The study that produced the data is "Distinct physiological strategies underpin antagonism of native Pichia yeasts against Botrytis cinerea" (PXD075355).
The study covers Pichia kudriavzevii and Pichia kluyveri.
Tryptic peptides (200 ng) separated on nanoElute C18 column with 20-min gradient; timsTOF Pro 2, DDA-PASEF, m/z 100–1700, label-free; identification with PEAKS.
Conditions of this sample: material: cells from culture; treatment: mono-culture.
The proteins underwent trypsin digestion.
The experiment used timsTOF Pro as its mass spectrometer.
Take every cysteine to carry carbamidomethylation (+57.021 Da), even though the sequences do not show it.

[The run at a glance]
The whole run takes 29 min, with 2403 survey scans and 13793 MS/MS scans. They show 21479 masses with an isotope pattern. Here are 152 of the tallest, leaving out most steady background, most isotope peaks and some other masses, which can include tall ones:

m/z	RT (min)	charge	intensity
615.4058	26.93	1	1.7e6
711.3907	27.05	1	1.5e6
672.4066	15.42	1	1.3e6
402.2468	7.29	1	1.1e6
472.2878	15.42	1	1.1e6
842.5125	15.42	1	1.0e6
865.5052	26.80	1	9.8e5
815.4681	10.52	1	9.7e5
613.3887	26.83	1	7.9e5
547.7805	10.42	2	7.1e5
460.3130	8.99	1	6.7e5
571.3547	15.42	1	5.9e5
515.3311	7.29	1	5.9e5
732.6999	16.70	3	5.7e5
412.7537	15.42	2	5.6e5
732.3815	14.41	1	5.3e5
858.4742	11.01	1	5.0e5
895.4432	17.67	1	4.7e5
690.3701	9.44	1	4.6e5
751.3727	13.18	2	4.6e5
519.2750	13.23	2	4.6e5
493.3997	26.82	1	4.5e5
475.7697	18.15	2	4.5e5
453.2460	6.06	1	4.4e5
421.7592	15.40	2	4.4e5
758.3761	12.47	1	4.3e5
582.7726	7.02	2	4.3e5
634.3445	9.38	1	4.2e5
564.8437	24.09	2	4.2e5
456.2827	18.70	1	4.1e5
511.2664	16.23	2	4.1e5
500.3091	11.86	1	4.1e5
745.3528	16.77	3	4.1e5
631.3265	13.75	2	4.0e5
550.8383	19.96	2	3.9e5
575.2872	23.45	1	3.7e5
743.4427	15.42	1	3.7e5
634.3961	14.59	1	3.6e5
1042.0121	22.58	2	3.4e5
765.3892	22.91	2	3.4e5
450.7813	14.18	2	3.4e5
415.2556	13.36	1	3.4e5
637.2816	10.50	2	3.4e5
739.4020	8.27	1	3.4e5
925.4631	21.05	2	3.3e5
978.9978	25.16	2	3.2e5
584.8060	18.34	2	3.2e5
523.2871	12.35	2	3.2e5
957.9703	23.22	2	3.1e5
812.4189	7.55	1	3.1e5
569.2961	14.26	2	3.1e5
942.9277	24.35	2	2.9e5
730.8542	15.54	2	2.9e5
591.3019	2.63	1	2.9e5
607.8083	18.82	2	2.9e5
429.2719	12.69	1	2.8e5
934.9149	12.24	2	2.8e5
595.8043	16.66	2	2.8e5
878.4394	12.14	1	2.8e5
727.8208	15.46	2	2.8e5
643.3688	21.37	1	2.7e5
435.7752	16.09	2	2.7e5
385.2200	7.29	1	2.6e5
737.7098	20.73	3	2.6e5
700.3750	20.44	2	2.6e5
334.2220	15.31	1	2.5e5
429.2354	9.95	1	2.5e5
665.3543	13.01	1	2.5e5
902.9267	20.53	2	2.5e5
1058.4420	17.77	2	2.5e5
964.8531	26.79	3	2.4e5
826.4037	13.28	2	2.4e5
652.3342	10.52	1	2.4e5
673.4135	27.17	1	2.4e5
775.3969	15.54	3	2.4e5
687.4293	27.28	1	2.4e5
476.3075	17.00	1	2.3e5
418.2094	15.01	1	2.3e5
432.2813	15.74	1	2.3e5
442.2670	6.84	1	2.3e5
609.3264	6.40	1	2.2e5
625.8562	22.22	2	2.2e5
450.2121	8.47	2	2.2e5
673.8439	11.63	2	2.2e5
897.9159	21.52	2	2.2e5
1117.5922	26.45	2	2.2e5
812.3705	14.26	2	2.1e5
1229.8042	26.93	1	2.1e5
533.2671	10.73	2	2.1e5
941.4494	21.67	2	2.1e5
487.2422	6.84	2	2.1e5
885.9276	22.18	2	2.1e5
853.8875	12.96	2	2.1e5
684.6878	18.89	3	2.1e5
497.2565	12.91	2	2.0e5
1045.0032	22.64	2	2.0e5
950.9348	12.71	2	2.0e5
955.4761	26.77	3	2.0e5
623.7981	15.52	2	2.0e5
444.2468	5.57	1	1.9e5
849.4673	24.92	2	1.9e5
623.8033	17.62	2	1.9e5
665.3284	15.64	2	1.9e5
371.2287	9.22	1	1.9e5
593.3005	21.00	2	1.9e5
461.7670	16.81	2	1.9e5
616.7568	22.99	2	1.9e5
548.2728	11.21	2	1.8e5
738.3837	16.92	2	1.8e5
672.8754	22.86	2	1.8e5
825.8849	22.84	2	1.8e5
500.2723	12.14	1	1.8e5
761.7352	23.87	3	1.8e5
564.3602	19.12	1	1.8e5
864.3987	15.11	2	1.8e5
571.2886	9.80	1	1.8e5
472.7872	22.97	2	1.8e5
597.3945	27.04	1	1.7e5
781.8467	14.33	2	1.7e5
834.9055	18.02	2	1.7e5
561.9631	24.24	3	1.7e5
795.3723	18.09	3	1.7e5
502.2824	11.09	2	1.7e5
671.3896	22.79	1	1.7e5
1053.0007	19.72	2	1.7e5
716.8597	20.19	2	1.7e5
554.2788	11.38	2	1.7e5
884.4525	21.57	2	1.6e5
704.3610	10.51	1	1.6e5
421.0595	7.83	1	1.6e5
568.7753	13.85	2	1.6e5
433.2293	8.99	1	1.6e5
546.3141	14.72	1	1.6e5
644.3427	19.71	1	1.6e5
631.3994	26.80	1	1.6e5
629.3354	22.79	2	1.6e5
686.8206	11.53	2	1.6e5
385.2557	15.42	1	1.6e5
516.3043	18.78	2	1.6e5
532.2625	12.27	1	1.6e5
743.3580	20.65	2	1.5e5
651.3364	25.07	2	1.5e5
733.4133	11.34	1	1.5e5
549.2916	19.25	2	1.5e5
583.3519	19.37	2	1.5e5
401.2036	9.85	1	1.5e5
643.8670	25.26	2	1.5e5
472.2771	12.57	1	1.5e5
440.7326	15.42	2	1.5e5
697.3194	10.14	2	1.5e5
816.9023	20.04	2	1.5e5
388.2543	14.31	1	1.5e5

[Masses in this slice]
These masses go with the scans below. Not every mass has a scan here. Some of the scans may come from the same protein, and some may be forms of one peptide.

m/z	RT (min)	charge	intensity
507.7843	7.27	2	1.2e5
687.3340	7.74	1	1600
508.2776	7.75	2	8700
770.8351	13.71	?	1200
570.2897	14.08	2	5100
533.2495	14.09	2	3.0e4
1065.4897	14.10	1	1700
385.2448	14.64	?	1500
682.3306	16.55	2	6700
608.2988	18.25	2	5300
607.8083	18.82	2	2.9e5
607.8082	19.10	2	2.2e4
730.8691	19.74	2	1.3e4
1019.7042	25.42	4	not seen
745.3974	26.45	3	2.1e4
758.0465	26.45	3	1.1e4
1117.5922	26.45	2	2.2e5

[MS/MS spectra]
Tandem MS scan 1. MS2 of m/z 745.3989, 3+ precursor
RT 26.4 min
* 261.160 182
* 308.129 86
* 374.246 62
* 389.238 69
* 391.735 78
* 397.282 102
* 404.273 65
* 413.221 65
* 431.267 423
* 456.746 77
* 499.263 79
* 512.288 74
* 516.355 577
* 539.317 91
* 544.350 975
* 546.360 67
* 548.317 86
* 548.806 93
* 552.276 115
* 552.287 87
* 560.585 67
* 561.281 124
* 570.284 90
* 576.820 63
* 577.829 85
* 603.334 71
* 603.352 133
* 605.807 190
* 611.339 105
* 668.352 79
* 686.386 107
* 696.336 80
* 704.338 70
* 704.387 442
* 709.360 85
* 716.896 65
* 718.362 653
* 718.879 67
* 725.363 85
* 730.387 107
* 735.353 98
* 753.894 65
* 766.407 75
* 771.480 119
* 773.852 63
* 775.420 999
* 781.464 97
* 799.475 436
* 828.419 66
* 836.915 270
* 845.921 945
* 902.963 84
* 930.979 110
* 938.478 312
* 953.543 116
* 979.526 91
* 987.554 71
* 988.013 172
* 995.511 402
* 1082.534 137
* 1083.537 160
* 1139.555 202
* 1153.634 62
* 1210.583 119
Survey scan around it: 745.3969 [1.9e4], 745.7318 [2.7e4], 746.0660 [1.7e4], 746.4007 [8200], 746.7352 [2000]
Matched peaks:
mz,ion
261.160,b2
374.246,b3
389.238,y3
431.267,b4
516.355,a5
544.350,b5
561.281,y11-H2O++
570.284,y11++
603.334,y5
605.807,y12++
704.387,y6
709.360,y15-H2O++
718.362,y15++
771.480,a8
775.420,y7
781.464,b8-H2O
799.475,b8
836.915,y18-H2O++
845.921,y18++
930.979,y20++
938.478,y8
953.543,b10
995.511,y9
1082.534,y10
1083.537,y10 13C
1139.555,y11
1210.583,y12
Putative IDs:
  LFLGLPSAPGAAGSGYATVDEIK (99%)
Protein: chitinase (JL09_g2767, A0A099P1F8)

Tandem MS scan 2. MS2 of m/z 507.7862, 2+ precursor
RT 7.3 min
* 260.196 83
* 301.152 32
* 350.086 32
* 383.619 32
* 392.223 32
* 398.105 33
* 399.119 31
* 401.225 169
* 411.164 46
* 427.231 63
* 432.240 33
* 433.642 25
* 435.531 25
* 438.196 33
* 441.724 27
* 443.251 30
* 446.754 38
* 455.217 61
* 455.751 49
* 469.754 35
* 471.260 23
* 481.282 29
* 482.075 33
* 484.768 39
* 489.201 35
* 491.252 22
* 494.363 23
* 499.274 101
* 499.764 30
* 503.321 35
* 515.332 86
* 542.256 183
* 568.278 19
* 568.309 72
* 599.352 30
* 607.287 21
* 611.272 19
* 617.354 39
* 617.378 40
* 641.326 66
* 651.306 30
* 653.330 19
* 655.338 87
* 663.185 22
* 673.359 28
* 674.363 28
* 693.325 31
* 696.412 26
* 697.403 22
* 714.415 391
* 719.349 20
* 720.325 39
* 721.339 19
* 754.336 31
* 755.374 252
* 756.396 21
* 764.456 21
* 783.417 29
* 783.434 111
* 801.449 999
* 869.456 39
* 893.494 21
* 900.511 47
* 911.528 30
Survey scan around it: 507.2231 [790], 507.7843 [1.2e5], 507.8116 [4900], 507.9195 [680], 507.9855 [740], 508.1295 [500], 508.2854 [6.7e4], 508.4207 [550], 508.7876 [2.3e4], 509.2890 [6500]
Matched peaks:
mz,ion
260.196,y2
301.152,b3
392.223,y7-H2O++
401.225,y7++
427.231,internal SPNK
471.260,internal NKDI
499.274,prec-NH3++
503.321,y4
568.309,internal PNKDI
599.352,y5-H2O
617.354,y5
696.412,y6-H2O
714.415,y6
755.374,b7
783.434,y7-H2O
801.449,y7
900.511,y8
Putative IDs:
  NVSPNKDIK (99%)
Protein: chitinase (JL09_g2767, A0A099P1F8)

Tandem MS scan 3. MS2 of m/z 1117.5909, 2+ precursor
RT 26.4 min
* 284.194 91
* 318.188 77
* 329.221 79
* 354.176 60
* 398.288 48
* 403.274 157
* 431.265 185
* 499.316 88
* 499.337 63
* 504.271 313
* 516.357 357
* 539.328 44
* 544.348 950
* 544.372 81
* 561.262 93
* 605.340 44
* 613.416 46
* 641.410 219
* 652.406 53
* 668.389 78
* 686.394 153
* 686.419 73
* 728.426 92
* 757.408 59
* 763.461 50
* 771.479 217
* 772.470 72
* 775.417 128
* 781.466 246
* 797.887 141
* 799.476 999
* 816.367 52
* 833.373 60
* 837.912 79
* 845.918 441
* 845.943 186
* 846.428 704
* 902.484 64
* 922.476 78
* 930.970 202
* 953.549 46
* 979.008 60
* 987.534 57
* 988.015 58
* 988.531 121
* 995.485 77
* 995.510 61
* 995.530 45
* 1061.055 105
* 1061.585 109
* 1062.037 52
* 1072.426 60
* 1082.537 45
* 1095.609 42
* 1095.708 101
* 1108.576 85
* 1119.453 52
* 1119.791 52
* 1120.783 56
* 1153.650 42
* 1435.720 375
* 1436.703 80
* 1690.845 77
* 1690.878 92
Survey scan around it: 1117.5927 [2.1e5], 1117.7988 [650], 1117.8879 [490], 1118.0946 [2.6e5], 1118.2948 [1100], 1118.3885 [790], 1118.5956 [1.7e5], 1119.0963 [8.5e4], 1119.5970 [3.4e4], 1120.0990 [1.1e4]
The same neutral mass as scan 1, at another charge and at about the same time. The peaks in common include scan 1's b5, b8, b10, y7, y9, y10, y18++ and y20++.
Matched peaks:
mz,ion
354.176,internal PGAAG
403.274,a4
431.265,b4
504.271,y4
516.357,a5
544.348,b5
641.410,b6
728.426,b7
757.408,y7-H2O
771.479,a8
775.417,y7
781.466,b8-H2O
799.476,b8
845.918,y18++
930.970,y20++
953.549,b10
979.008,y21-NH3++
995.510,y9
1061.055,y22++
1082.537,y10
1095.609,b12
1108.576,prec-H2O++
1435.720,y15
1690.845,y18
Putative IDs:
  LFLGLPSAPGAAGSGYATVDEIK (99%)
Protein: chitinase (JL09_g2767, A0A099P1F8)

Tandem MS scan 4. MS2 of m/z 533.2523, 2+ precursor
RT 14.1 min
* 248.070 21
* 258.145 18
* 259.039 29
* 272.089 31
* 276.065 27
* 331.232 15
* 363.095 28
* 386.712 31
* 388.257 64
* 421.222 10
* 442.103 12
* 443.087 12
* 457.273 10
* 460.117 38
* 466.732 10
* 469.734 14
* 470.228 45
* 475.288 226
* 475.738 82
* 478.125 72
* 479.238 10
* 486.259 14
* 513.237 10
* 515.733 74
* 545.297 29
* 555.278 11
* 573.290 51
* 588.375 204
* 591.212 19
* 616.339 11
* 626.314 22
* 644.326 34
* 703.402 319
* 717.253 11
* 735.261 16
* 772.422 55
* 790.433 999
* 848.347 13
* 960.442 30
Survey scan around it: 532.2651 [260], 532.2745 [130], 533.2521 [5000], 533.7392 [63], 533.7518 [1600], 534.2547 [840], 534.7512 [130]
Matched peaks:
mz,ion
248.070,a2
258.145,internal LSG
276.065,b2
331.232,y3
363.095,b3
386.712,y8-H2O++
388.257,y4
457.273,y5-H2O
460.117,b4-H2O
466.732,y9-H2O++
475.288,y5
475.738,y9++
478.125,b4
588.375,y6
591.212,b5
703.402,y7
717.253,b7-H2O
735.261,b7
772.422,y8-H2O
790.433,y8
848.347,b8
Putative IDs:
  DCSDLSGLAK (99%)
Protein: chitinase (JL09_g2767, A0A099P1F8)

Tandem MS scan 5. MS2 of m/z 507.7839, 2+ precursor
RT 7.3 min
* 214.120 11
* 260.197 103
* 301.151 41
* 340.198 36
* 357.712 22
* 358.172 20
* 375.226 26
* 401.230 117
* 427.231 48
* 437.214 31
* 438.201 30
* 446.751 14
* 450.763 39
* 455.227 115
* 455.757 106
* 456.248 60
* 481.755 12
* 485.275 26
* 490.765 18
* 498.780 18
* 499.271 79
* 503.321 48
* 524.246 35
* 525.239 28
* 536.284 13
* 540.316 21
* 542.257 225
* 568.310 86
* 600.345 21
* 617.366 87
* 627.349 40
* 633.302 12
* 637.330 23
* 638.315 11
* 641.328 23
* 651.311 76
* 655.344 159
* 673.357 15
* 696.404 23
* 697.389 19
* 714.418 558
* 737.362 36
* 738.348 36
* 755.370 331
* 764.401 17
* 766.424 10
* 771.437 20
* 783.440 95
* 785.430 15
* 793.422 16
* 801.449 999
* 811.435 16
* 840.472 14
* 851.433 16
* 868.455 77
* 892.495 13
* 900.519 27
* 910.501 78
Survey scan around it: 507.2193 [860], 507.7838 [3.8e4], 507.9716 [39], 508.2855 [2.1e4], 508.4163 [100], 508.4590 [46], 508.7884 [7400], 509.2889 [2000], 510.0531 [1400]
Same precursor as scan 2 and at about the same time. Recurring here: that scan's b7, y2, y4, y5, y6, y7, y7++ and y8.
Matched peaks:
mz,ion
214.120,b2
260.197,y2
301.151,b3
340.198,internal PNK
357.712,y6++
358.172,internal NKD
375.226,y3
401.230,y7++
427.231,internal SPNK
450.763,y8++
455.227,internal PNKD
498.780,prec-H2O++
499.271,prec-NH3++
503.321,y4
568.310,internal PNKDI
617.366,y5
696.404,y6-H2O
697.389,y6-NH3
714.418,y6
737.362,b7-H2O
738.348,b7-NH3
755.370,b7
783.440,y7-H2O
801.449,y7
851.433,b8-NH3
868.455,b8
900.519,y8
Putative IDs:
  NVSPNKDIK (99%)
Protein: chitinase (JL09_g2767, A0A099P1F8)

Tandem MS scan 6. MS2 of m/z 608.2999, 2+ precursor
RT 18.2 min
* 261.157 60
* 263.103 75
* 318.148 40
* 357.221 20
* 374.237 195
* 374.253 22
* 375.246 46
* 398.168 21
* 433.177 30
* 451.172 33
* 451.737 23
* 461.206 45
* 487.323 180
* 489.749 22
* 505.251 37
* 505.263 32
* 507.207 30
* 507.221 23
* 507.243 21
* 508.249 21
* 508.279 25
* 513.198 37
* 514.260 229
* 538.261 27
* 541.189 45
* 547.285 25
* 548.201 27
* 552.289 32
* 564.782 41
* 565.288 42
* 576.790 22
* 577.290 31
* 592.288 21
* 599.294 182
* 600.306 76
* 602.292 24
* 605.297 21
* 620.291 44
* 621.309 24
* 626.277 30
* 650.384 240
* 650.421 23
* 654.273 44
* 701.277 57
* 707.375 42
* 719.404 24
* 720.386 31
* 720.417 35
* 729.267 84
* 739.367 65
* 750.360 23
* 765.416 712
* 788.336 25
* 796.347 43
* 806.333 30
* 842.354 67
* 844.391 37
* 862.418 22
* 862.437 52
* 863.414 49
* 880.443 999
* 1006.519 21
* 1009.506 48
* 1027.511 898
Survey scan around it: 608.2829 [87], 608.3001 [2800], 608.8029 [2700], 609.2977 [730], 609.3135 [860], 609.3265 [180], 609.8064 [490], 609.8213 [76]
Matched peaks:
mz,ion
261.157,y2
263.103,internal FD
318.148,b3-H2O
374.237,y3
433.177,b4-H2O
487.323,y4
505.251,y8-H2O++
505.263,internal N(+0.98)YIL
507.207,internal DN(+0.98)YI
514.260,y8++
541.189,internal FDN(+0.98)Y
548.201,b5-H2O
564.782,y9++
565.288,y9++ 13C
599.294,prec-H2O++
650.384,y5
701.277,a6
729.267,b6
765.416,y6
842.354,b7
862.437,y7-H2O
863.414,y7-NH3
880.443,y7
1009.506,y8-H2O
1027.511,y8
Putative IDs:
  STFDN(+0.98)YILNK (99%)
Protein: chitinase (JL09_g2767, A0A099P1F8)

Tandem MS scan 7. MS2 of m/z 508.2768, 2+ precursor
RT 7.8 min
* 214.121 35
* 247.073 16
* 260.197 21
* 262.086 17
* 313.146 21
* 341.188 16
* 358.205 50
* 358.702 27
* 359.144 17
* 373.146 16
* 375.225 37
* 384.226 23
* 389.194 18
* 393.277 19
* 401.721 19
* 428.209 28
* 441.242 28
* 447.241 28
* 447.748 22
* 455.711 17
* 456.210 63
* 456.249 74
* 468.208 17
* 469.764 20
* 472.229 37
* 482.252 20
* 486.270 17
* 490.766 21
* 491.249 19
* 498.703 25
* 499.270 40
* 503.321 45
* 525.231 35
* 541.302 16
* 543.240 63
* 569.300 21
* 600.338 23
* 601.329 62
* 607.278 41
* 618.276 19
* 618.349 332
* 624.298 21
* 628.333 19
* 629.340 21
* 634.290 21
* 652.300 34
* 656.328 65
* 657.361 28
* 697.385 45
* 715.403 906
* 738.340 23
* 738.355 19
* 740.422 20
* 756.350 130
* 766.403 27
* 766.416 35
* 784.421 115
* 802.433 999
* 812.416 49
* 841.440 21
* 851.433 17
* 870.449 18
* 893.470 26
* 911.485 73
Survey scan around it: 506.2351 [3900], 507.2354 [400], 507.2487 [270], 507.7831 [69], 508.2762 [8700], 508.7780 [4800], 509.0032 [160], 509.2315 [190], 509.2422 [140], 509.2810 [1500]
Against scan 2, this peptide measures about 0.98 Da heavier. Recurring here: scan 2's y2 and y4. Shifted by that mass, divided by the ion's charge: that scan's b7 to 756.350, y5 to 618.349, y6 to 715.403, y7 to 802.433, y7++ to 401.721.
Matched peaks:
mz,ion
214.121,b2
260.197,y2
358.205,y6++
375.225,y3
401.721,y7++
456.210,internal PN(+0.98)KD
499.270,prec-H2O++
503.321,y4
600.338,y5-H2O
618.349,y5
624.298,b6-NH3
697.385,y6-H2O
715.403,y6
738.340,b7-H2O
756.350,b7
784.421,y7-H2O
802.433,y7
851.433,b8-H2O
Putative IDs:
  NVSPN(+0.98)KDIK (99%)
Protein: chitinase (JL09_g2767, A0A099P1F8)

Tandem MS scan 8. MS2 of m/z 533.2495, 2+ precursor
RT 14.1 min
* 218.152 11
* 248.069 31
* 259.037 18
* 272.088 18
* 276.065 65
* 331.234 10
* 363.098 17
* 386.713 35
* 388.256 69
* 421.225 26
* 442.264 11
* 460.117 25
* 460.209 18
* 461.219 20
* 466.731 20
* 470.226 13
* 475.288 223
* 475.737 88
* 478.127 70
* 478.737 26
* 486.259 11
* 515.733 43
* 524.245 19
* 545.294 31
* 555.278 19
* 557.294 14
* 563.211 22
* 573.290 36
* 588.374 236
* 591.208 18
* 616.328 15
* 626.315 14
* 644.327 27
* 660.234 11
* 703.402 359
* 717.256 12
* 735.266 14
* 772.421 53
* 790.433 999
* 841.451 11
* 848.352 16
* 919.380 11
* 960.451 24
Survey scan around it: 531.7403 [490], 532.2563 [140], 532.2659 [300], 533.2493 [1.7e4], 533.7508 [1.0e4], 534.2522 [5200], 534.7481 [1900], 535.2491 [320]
The same precursor as scan 4 and at about the same time. Shared peaks include that scan's b8, y3, y4, y5, y6, y7, y8 and y9++.
Matched peaks:
mz,ion
218.152,y2
248.069,a2
276.065,b2
331.234,y3
363.098,b3
386.713,y8-H2O++
388.256,y4
460.117,b4-H2O
466.731,y9-H2O++
475.288,y5
475.737,y9++
478.127,b4
524.245,prec-H2O++
563.211,a5
588.374,y6
591.208,b5
660.234,b6-H2O
703.402,y7
717.256,b7-H2O
735.266,b7
772.421,y8-H2O
790.433,y8
848.352,b8
919.380,b9
Putative IDs:
  DCSDLSGLAK (99%)
Protein: chitinase (JL09_g2767, A0A099P1F8)

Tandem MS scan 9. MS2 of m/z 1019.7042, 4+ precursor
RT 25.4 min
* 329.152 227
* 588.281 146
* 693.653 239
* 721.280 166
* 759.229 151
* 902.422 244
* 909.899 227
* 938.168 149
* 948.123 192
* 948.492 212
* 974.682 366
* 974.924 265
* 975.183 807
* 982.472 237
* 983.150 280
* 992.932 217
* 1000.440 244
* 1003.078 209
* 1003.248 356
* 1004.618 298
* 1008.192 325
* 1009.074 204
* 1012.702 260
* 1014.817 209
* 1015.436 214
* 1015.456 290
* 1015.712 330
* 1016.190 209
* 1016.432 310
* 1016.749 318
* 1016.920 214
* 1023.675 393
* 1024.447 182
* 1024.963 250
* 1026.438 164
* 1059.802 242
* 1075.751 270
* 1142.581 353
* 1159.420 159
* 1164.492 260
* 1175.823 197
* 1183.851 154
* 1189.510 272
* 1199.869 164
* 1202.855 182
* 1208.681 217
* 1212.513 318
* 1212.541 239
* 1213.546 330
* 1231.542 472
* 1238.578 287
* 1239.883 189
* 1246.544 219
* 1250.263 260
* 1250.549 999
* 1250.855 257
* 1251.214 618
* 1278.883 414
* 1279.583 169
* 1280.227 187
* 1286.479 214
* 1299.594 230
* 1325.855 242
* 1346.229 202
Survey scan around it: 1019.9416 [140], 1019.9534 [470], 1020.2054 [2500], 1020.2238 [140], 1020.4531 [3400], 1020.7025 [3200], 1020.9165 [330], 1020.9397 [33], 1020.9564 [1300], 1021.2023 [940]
Matched peaks: none made
Putative IDs: no peptide assigned

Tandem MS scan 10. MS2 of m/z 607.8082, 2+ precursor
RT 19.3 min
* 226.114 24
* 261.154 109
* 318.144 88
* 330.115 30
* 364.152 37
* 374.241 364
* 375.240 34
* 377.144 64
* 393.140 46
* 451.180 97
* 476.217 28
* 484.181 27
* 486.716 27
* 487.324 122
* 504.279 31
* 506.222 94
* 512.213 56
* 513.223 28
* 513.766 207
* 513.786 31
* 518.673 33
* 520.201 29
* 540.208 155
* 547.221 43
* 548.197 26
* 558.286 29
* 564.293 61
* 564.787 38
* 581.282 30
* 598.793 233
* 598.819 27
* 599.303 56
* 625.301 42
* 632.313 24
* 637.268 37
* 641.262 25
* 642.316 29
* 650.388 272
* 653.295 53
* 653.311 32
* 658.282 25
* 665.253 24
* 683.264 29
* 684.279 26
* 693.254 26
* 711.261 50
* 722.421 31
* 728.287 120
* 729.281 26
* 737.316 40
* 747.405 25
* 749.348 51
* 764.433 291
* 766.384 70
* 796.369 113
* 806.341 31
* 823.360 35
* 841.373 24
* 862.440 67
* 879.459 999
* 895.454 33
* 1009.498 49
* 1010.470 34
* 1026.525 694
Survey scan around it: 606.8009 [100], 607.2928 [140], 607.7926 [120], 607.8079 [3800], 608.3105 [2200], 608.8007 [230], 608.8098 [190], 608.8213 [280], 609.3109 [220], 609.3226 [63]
Compared with scan 6, the neutral mass is about 0.98 Da lighter. Shared peaks include scan 6's y2, y3, y4 and y5. Moved by the same mass: scan 6's b6 to 728.287, b7 to 841.373, y6 to 764.433, y7 to 879.459, y8 to 1026.525.
Matched peaks:
mz,ion
261.154,y2
318.144,b3-H2O
364.152,internal TFD
374.241,y3
377.144,internal FDN
393.140,internal DNY
451.180,b4
487.324,y4
504.279,internal NYIL
506.222,internal DNYI
513.766,y8++
540.208,internal FDNY
547.221,b5-H2O
548.197,b5-NH3
564.293,y9++
598.793,prec-H2O++
650.388,y5
711.261,b6-NH3
728.287,b6
747.405,y6-NH3
764.433,y6
823.360,b7-H2O
841.373,b7
862.440,y7-NH3
879.459,y7
1009.498,y8-NH3
1026.525,y8
Putative IDs:
  STFDNYILNK (99%)
Protein: chitinase (JL09_g2767, A0A099P1F8)

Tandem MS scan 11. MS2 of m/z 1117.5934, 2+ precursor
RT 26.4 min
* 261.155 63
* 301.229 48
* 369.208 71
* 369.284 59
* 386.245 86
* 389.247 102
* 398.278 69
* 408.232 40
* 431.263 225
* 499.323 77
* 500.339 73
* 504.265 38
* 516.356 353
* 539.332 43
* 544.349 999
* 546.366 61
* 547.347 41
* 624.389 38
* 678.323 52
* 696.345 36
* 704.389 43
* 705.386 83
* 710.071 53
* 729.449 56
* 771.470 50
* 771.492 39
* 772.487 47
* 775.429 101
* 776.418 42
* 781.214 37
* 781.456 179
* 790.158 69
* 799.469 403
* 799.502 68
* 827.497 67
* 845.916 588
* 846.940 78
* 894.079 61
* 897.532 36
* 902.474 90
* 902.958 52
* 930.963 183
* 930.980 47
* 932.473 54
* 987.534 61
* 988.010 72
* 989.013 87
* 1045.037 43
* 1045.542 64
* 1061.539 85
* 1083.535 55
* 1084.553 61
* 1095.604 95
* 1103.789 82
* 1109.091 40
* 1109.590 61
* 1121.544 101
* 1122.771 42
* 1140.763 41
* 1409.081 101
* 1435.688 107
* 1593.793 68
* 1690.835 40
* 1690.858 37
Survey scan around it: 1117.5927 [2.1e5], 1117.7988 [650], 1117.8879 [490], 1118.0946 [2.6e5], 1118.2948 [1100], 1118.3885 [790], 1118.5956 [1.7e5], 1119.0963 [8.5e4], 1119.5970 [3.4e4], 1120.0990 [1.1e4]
Same neutral mass as scan 1, in a different charge state and at about the same time. Recurring here: that scan's b4, b5, b8, y3, y6, y7, y18++ and y20++.
Matched peaks:
mz,ion
261.155,b2
389.247,y3
431.263,b4
504.265,y4
516.356,a5
544.349,b5
704.389,y6
771.470,a8
775.429,y7
781.456,b8-H2O
799.469,b8
845.916,y18++
902.474,y19++
930.963,y20++
1095.604,b12
1109.091,prec-NH3++
1109.590,prec-NH3++ 13C
1121.544,y11-H2O
1435.688,y15
1593.793,y17
1690.835,y18
Putative IDs:
  LFLGLPSAPGAAGSGYATVDEIK (99%)
Protein: chitinase (JL09_g2767, A0A099P1F8)

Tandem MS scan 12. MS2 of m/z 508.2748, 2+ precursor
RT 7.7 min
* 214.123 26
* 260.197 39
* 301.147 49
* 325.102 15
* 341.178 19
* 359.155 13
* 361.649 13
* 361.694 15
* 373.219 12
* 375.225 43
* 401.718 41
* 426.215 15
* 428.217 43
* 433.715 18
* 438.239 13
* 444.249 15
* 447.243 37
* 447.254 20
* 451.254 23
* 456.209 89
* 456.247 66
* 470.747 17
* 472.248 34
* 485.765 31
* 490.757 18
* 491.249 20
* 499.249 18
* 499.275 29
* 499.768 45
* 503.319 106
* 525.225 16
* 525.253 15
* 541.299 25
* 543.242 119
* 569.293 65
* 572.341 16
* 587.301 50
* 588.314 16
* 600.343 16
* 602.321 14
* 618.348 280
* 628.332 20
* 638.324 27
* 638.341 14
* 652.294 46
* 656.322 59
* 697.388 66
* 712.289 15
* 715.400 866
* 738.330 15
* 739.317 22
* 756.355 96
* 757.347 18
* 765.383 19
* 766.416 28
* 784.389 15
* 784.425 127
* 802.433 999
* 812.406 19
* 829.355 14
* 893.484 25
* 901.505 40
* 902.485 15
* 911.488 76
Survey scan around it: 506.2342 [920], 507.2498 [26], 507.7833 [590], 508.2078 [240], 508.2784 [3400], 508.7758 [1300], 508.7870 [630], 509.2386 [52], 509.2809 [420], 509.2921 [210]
The same precursor as scan 7 and at about the same time. The peaks in common include that scan's b7, y2, y3, y4, y5, y6, y7 and y7++.
Matched peaks:
mz,ion
260.197,y2
301.147,b3
359.155,internal N(+0.98)KD
375.225,y3
401.718,y7++
426.215,b8-H2O++
428.217,internal SPN(+0.98)K
451.254,y8++
456.209,internal PN(+0.98)KD
499.275,prec-H2O++
499.768,prec-NH3++
503.319,y4
569.293,internal PN(+0.98)KDI
600.343,y5-H2O
618.348,y5
697.388,y6-H2O
715.400,y6
756.355,b7
784.425,y7-H2O
802.433,y7
901.505,y8
Putative IDs:
  NVSPN(+0.98)KDIK (99%)
Protein: chitinase (JL09_g2767, A0A099P1F8)

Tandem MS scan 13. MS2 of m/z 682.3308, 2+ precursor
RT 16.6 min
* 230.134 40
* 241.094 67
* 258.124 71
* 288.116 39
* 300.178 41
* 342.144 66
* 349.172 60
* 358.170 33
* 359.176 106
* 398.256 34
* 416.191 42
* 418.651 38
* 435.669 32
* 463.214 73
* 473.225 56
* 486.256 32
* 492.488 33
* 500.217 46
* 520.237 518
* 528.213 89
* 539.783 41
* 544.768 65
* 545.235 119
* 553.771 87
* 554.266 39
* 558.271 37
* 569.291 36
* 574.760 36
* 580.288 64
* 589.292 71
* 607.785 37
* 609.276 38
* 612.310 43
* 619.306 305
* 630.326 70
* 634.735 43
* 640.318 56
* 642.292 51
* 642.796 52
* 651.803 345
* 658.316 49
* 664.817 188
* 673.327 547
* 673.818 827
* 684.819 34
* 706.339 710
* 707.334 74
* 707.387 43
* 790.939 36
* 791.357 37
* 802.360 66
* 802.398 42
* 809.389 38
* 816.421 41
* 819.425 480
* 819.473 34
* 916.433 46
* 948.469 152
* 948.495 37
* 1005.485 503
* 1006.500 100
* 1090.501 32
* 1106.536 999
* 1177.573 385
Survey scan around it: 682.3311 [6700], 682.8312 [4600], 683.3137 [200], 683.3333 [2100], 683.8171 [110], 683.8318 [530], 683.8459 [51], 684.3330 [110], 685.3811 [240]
Matched peaks:
mz,ion
258.124,b2
349.172,y3
358.170,internal SVGN
359.176,b3
416.191,b4
463.214,y4
520.237,y5
544.768,y11-H2O++
545.235,b5
553.771,y11++
580.288,y12-H2O++
589.292,y12++
619.306,y6
630.326,a6
640.318,b6-H2O
658.316,b6
673.327,prec-H2O++
673.818,prec-NH3++
706.339,y7
802.398,y8-NH3
819.425,y8
948.469,y9
1005.485,y10
1106.536,y11
1177.573,y12
Putative IDs:
  WATGELSVGNSDK (99%)
Protein: Putative aspartic-type endopeptidase opsB (BOH78_0671, A0A1V2LU34)

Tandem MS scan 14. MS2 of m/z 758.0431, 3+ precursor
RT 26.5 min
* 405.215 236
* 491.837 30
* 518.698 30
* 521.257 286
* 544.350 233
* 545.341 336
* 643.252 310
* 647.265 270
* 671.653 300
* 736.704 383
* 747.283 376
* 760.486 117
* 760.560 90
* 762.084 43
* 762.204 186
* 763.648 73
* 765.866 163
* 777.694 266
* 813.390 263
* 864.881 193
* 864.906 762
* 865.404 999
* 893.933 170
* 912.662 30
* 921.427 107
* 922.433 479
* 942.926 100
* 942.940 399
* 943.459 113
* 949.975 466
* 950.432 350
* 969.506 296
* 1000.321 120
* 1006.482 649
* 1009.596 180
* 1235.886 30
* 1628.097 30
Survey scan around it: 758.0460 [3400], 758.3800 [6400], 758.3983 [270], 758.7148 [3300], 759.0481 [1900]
Matched peaks: none made
Putative IDs: unknown

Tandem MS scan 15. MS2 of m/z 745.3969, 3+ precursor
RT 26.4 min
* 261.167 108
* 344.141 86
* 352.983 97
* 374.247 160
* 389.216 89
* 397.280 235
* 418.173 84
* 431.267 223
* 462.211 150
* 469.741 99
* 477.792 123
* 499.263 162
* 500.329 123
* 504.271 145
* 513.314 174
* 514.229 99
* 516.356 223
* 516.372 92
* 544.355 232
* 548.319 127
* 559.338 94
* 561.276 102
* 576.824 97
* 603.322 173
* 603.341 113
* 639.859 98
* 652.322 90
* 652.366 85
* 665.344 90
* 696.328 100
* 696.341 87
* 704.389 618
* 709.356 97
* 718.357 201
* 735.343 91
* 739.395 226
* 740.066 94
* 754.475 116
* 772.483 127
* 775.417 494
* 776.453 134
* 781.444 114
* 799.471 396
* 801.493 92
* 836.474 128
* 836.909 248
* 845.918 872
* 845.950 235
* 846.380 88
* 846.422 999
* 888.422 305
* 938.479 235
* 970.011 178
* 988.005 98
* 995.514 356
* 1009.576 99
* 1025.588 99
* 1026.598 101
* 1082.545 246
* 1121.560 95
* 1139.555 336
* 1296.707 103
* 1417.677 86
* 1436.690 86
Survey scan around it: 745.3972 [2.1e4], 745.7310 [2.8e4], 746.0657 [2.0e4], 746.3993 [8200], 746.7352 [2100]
Same neutral mass as scan 3, at another charge and at about the same time. Recurring here: scan 3's b4, b5, b8, y4, y7, y9, y10 and y18++.
Matched peaks:
mz,ion
374.247,b3
431.267,b4
469.741,y8++
504.271,y4
516.356,a5
544.355,b5
561.276,y11-H2O++
603.341,y5
704.389,y6
709.356,y15-H2O++
718.357,y15++
739.395,prec-H2O+++
775.417,y7
799.471,b8
836.909,y18-H2O++
845.918,y18++
846.422,y18++ 13C
938.479,y8
995.514,y9
1082.545,y10
1121.560,y11-H2O
1139.555,y11
1296.707,b15
1417.677,y15-H2O
Putative IDs:
  LFLGLPSAPGAAGSGYATVDEIK (99%)
Protein: chitinase (JL09_g2767, A0A099P1F8)

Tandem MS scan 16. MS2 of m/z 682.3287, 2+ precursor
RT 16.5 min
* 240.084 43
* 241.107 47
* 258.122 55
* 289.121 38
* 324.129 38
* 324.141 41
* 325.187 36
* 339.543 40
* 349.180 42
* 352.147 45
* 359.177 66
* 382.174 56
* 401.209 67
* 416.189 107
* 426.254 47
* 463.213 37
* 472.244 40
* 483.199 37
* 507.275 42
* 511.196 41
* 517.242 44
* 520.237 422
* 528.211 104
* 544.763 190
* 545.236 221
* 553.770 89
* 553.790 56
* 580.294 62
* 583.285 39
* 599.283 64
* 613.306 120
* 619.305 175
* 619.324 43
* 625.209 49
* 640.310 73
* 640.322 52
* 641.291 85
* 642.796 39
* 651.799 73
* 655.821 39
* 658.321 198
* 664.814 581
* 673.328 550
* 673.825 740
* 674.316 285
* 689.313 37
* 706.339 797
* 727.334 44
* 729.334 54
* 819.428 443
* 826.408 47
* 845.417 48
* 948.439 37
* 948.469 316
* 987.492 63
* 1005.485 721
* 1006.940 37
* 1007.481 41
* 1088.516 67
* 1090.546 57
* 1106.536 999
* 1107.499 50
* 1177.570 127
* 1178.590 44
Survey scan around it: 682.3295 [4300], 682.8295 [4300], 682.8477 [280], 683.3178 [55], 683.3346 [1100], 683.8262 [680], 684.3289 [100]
The same precursor as scan 13 and at about the same time. Shared peaks include scan 13's y6, y7, y8, y9, y10, y11, y11++ and y12.
Matched peaks:
mz,ion
258.122,b2
359.177,b3
401.209,y8-H2O++
416.189,b4
463.213,y4
517.242,a5
520.237,y5
544.763,y11-H2O++
545.236,b5
553.770,y11++
580.294,y12-H2O++
619.305,y6
640.310,b6-H2O
658.321,b6
673.328,prec-H2O++
673.825,prec-NH3++
689.313,y7-NH3
706.339,y7
727.334,b7-H2O
819.428,y8
826.408,b8-H2O
948.469,y9
1005.485,y10
1088.516,y11-H2O
1106.536,y11
1177.570,y12
Putative IDs:
  WATGELSVGNSDK (99%)
Protein: Putative aspartic-type endopeptidase opsB (BOH78_0671, A0A1V2LU34)

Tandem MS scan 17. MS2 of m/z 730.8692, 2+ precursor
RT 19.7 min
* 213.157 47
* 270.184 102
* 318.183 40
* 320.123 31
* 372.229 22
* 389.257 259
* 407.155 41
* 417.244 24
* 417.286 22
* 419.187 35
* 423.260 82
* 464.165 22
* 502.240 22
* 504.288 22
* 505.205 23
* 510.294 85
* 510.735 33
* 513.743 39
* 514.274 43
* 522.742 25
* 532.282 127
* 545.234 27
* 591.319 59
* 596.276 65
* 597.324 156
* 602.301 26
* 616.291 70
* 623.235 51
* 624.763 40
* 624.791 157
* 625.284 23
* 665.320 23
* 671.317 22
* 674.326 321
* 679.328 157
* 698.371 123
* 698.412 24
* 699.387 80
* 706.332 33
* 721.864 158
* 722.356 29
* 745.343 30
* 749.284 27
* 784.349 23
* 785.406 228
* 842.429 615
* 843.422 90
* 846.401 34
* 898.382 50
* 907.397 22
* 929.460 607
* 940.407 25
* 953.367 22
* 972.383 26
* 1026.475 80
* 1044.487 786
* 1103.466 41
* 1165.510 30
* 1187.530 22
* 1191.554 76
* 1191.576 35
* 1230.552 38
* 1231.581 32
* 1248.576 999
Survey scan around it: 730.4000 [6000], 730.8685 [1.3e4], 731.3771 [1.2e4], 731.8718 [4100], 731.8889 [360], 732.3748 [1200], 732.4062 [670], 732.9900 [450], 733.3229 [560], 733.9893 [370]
Matched peaks:
mz,ion
213.157,b2
270.184,b3
320.123,internal GFD
389.257,a4
407.155,internal GFDS
417.244,b4
423.260,y3
510.294,y4
513.743,y10-H2O++
514.274,b5-H2O
522.742,y10++
532.282,b5
596.276,y11++
597.324,y5
624.791,y12++
665.320,y13-H2O++
674.326,y13++
698.371,y6
721.864,prec-H2O++
722.356,prec-NH3++
745.343,b8-H2O
785.406,y7
842.429,y8
846.401,b9-H2O
929.460,y9
1026.475,y10-H2O
1044.487,y10
1191.554,y11
1230.552,y12-H2O
1248.576,y12
Putative IDs:
  LVGFDSGSTSSYLK (99%)
Protein: Putative aspartic-type endopeptidase opsB (BOH78_0671, A0A1V2LU34)

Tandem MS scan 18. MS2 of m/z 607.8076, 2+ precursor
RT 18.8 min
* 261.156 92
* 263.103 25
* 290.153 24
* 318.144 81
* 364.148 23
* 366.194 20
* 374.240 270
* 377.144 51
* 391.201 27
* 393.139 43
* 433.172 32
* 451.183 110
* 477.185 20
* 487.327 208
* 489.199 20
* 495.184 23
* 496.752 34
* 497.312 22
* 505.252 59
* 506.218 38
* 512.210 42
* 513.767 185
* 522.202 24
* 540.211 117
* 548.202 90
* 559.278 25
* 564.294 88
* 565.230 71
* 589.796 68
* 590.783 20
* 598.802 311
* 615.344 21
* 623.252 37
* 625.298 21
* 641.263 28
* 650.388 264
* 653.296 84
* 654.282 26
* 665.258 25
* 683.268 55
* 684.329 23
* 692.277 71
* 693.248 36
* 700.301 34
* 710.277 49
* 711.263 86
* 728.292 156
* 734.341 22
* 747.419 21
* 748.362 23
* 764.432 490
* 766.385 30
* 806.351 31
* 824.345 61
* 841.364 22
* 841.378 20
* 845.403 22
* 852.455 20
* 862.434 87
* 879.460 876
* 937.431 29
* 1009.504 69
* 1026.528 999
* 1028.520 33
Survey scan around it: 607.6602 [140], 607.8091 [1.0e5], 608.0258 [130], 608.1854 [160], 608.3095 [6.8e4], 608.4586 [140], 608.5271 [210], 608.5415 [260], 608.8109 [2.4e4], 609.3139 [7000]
Same precursor as scan 10 and at about the same time. Shared peaks include scan 10's y3, y4, y5, y6, y7, y8, y8++ and y9++.
Matched peaks:
mz,ion
261.156,y2
263.103,internal FD
318.144,b3-H2O
364.148,internal TFD
374.240,y3
377.144,internal FDN
391.201,internal NYI
393.139,internal DNY
433.172,b4-H2O
451.183,b4
487.327,y4
505.252,y8-NH3++
513.767,y8++
540.211,internal FDNY
548.202,b5-NH3
564.294,y9++
565.230,b5
598.802,prec-H2O++
650.388,y5
700.301,a6
710.277,b6-H2O
711.263,b6-NH3
728.292,b6
764.432,y6
824.345,b7-NH3
841.378,b7
862.434,y7-NH3
879.460,y7
937.431,b8-NH3
1009.504,y8-NH3
1026.528,y8
Putative IDs:
  STFDNYILNK (99%)
Protein: chitinase (JL09_g2767, A0A099P1F8)

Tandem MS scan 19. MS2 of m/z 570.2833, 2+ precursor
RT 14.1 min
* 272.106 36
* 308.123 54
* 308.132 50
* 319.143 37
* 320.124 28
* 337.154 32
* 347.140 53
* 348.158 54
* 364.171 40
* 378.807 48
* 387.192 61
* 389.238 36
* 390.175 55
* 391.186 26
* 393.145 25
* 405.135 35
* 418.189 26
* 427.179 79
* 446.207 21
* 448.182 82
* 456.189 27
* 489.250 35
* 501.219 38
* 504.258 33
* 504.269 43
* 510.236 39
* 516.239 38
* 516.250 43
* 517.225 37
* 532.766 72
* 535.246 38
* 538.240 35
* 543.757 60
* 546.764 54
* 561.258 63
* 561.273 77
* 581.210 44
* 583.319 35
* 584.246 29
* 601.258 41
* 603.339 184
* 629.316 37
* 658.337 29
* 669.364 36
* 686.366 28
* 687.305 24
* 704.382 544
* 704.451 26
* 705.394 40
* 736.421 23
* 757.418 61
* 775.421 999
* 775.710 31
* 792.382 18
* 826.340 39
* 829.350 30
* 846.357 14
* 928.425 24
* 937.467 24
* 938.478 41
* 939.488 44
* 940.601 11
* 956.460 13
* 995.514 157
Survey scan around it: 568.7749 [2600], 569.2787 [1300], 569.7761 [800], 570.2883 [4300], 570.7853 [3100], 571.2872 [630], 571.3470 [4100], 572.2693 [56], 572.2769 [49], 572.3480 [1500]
Against scan 3, this peptide measures about 1094.62 Da lighter. The peaks in common include that scan's y4, y7 and y9.
Matched peaks:
mz,ion
308.123,internal SGY
347.140,b4-H2O
387.192,internal ATVD
389.238,y3
489.250,y9-H2O++
504.269,y4
532.766,y10-H2O++
561.273,prec-H2O++
603.339,y5
686.366,y6-H2O
704.382,y6
757.418,y7-H2O
775.421,y7
938.478,y8
939.488,y8 13C
995.514,y9
Putative IDs:
  GSGYATVDEIK (99%)
Protein: chitinase (JL09_g2767, A0A099P1F8)

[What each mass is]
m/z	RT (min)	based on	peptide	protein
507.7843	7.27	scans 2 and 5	NVSPNKDIK	chitinase (A0A099P1F8)
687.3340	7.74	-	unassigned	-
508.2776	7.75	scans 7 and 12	NVSPN(+0.98)KDIK	chitinase (A0A099P1F8)
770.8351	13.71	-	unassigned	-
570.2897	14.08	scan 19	GSGYATVDEIK	chitinase (A0A099P1F8)
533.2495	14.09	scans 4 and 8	DCSDLSGLAK	chitinase (A0A099P1F8)
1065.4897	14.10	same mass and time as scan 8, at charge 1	DCSDLSGLAK	chitinase (A0A099P1F8)
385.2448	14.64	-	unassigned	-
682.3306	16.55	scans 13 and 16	WATGELSVGNSDK	Putative aspartic-type endopeptidase opsB (A0A1V2LU34)
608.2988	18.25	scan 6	STFDN(+0.98)YILNK	chitinase (A0A099P1F8)
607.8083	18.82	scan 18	STFDNYILNK	chitinase (A0A099P1F8)
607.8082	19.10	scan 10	STFDNYILNK	chitinase (A0A099P1F8)
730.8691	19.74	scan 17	LVGFDSGSTSSYLK	Putative aspartic-type endopeptidase opsB (A0A1V2LU34)
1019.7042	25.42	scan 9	unassigned	-
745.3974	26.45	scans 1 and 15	LFLGLPSAPGAAGSGYATVDEIK	chitinase (A0A099P1F8)
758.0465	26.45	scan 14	unassigned	-
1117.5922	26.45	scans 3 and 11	LFLGLPSAPGAAGSGYATVDEIK	chitinase (A0A099P1F8)

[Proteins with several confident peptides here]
- Scans 1, 2, 3, 4, 5, 6, 7, 8, 10, 11, 12, 15, 18 and 19: 5 peptides of chitinase (JL09_g2767, A0A099P1F8). These scans cover residues 235-276 and 435-444 of its 537 residues.
- Scans 13, 16 and 17: 2 peptides of Putative aspartic-type endopeptidase opsB (BOH78_0671, A0A1V2LU34). These scans cover residues 135-147 and 264-277 of its 378 residues.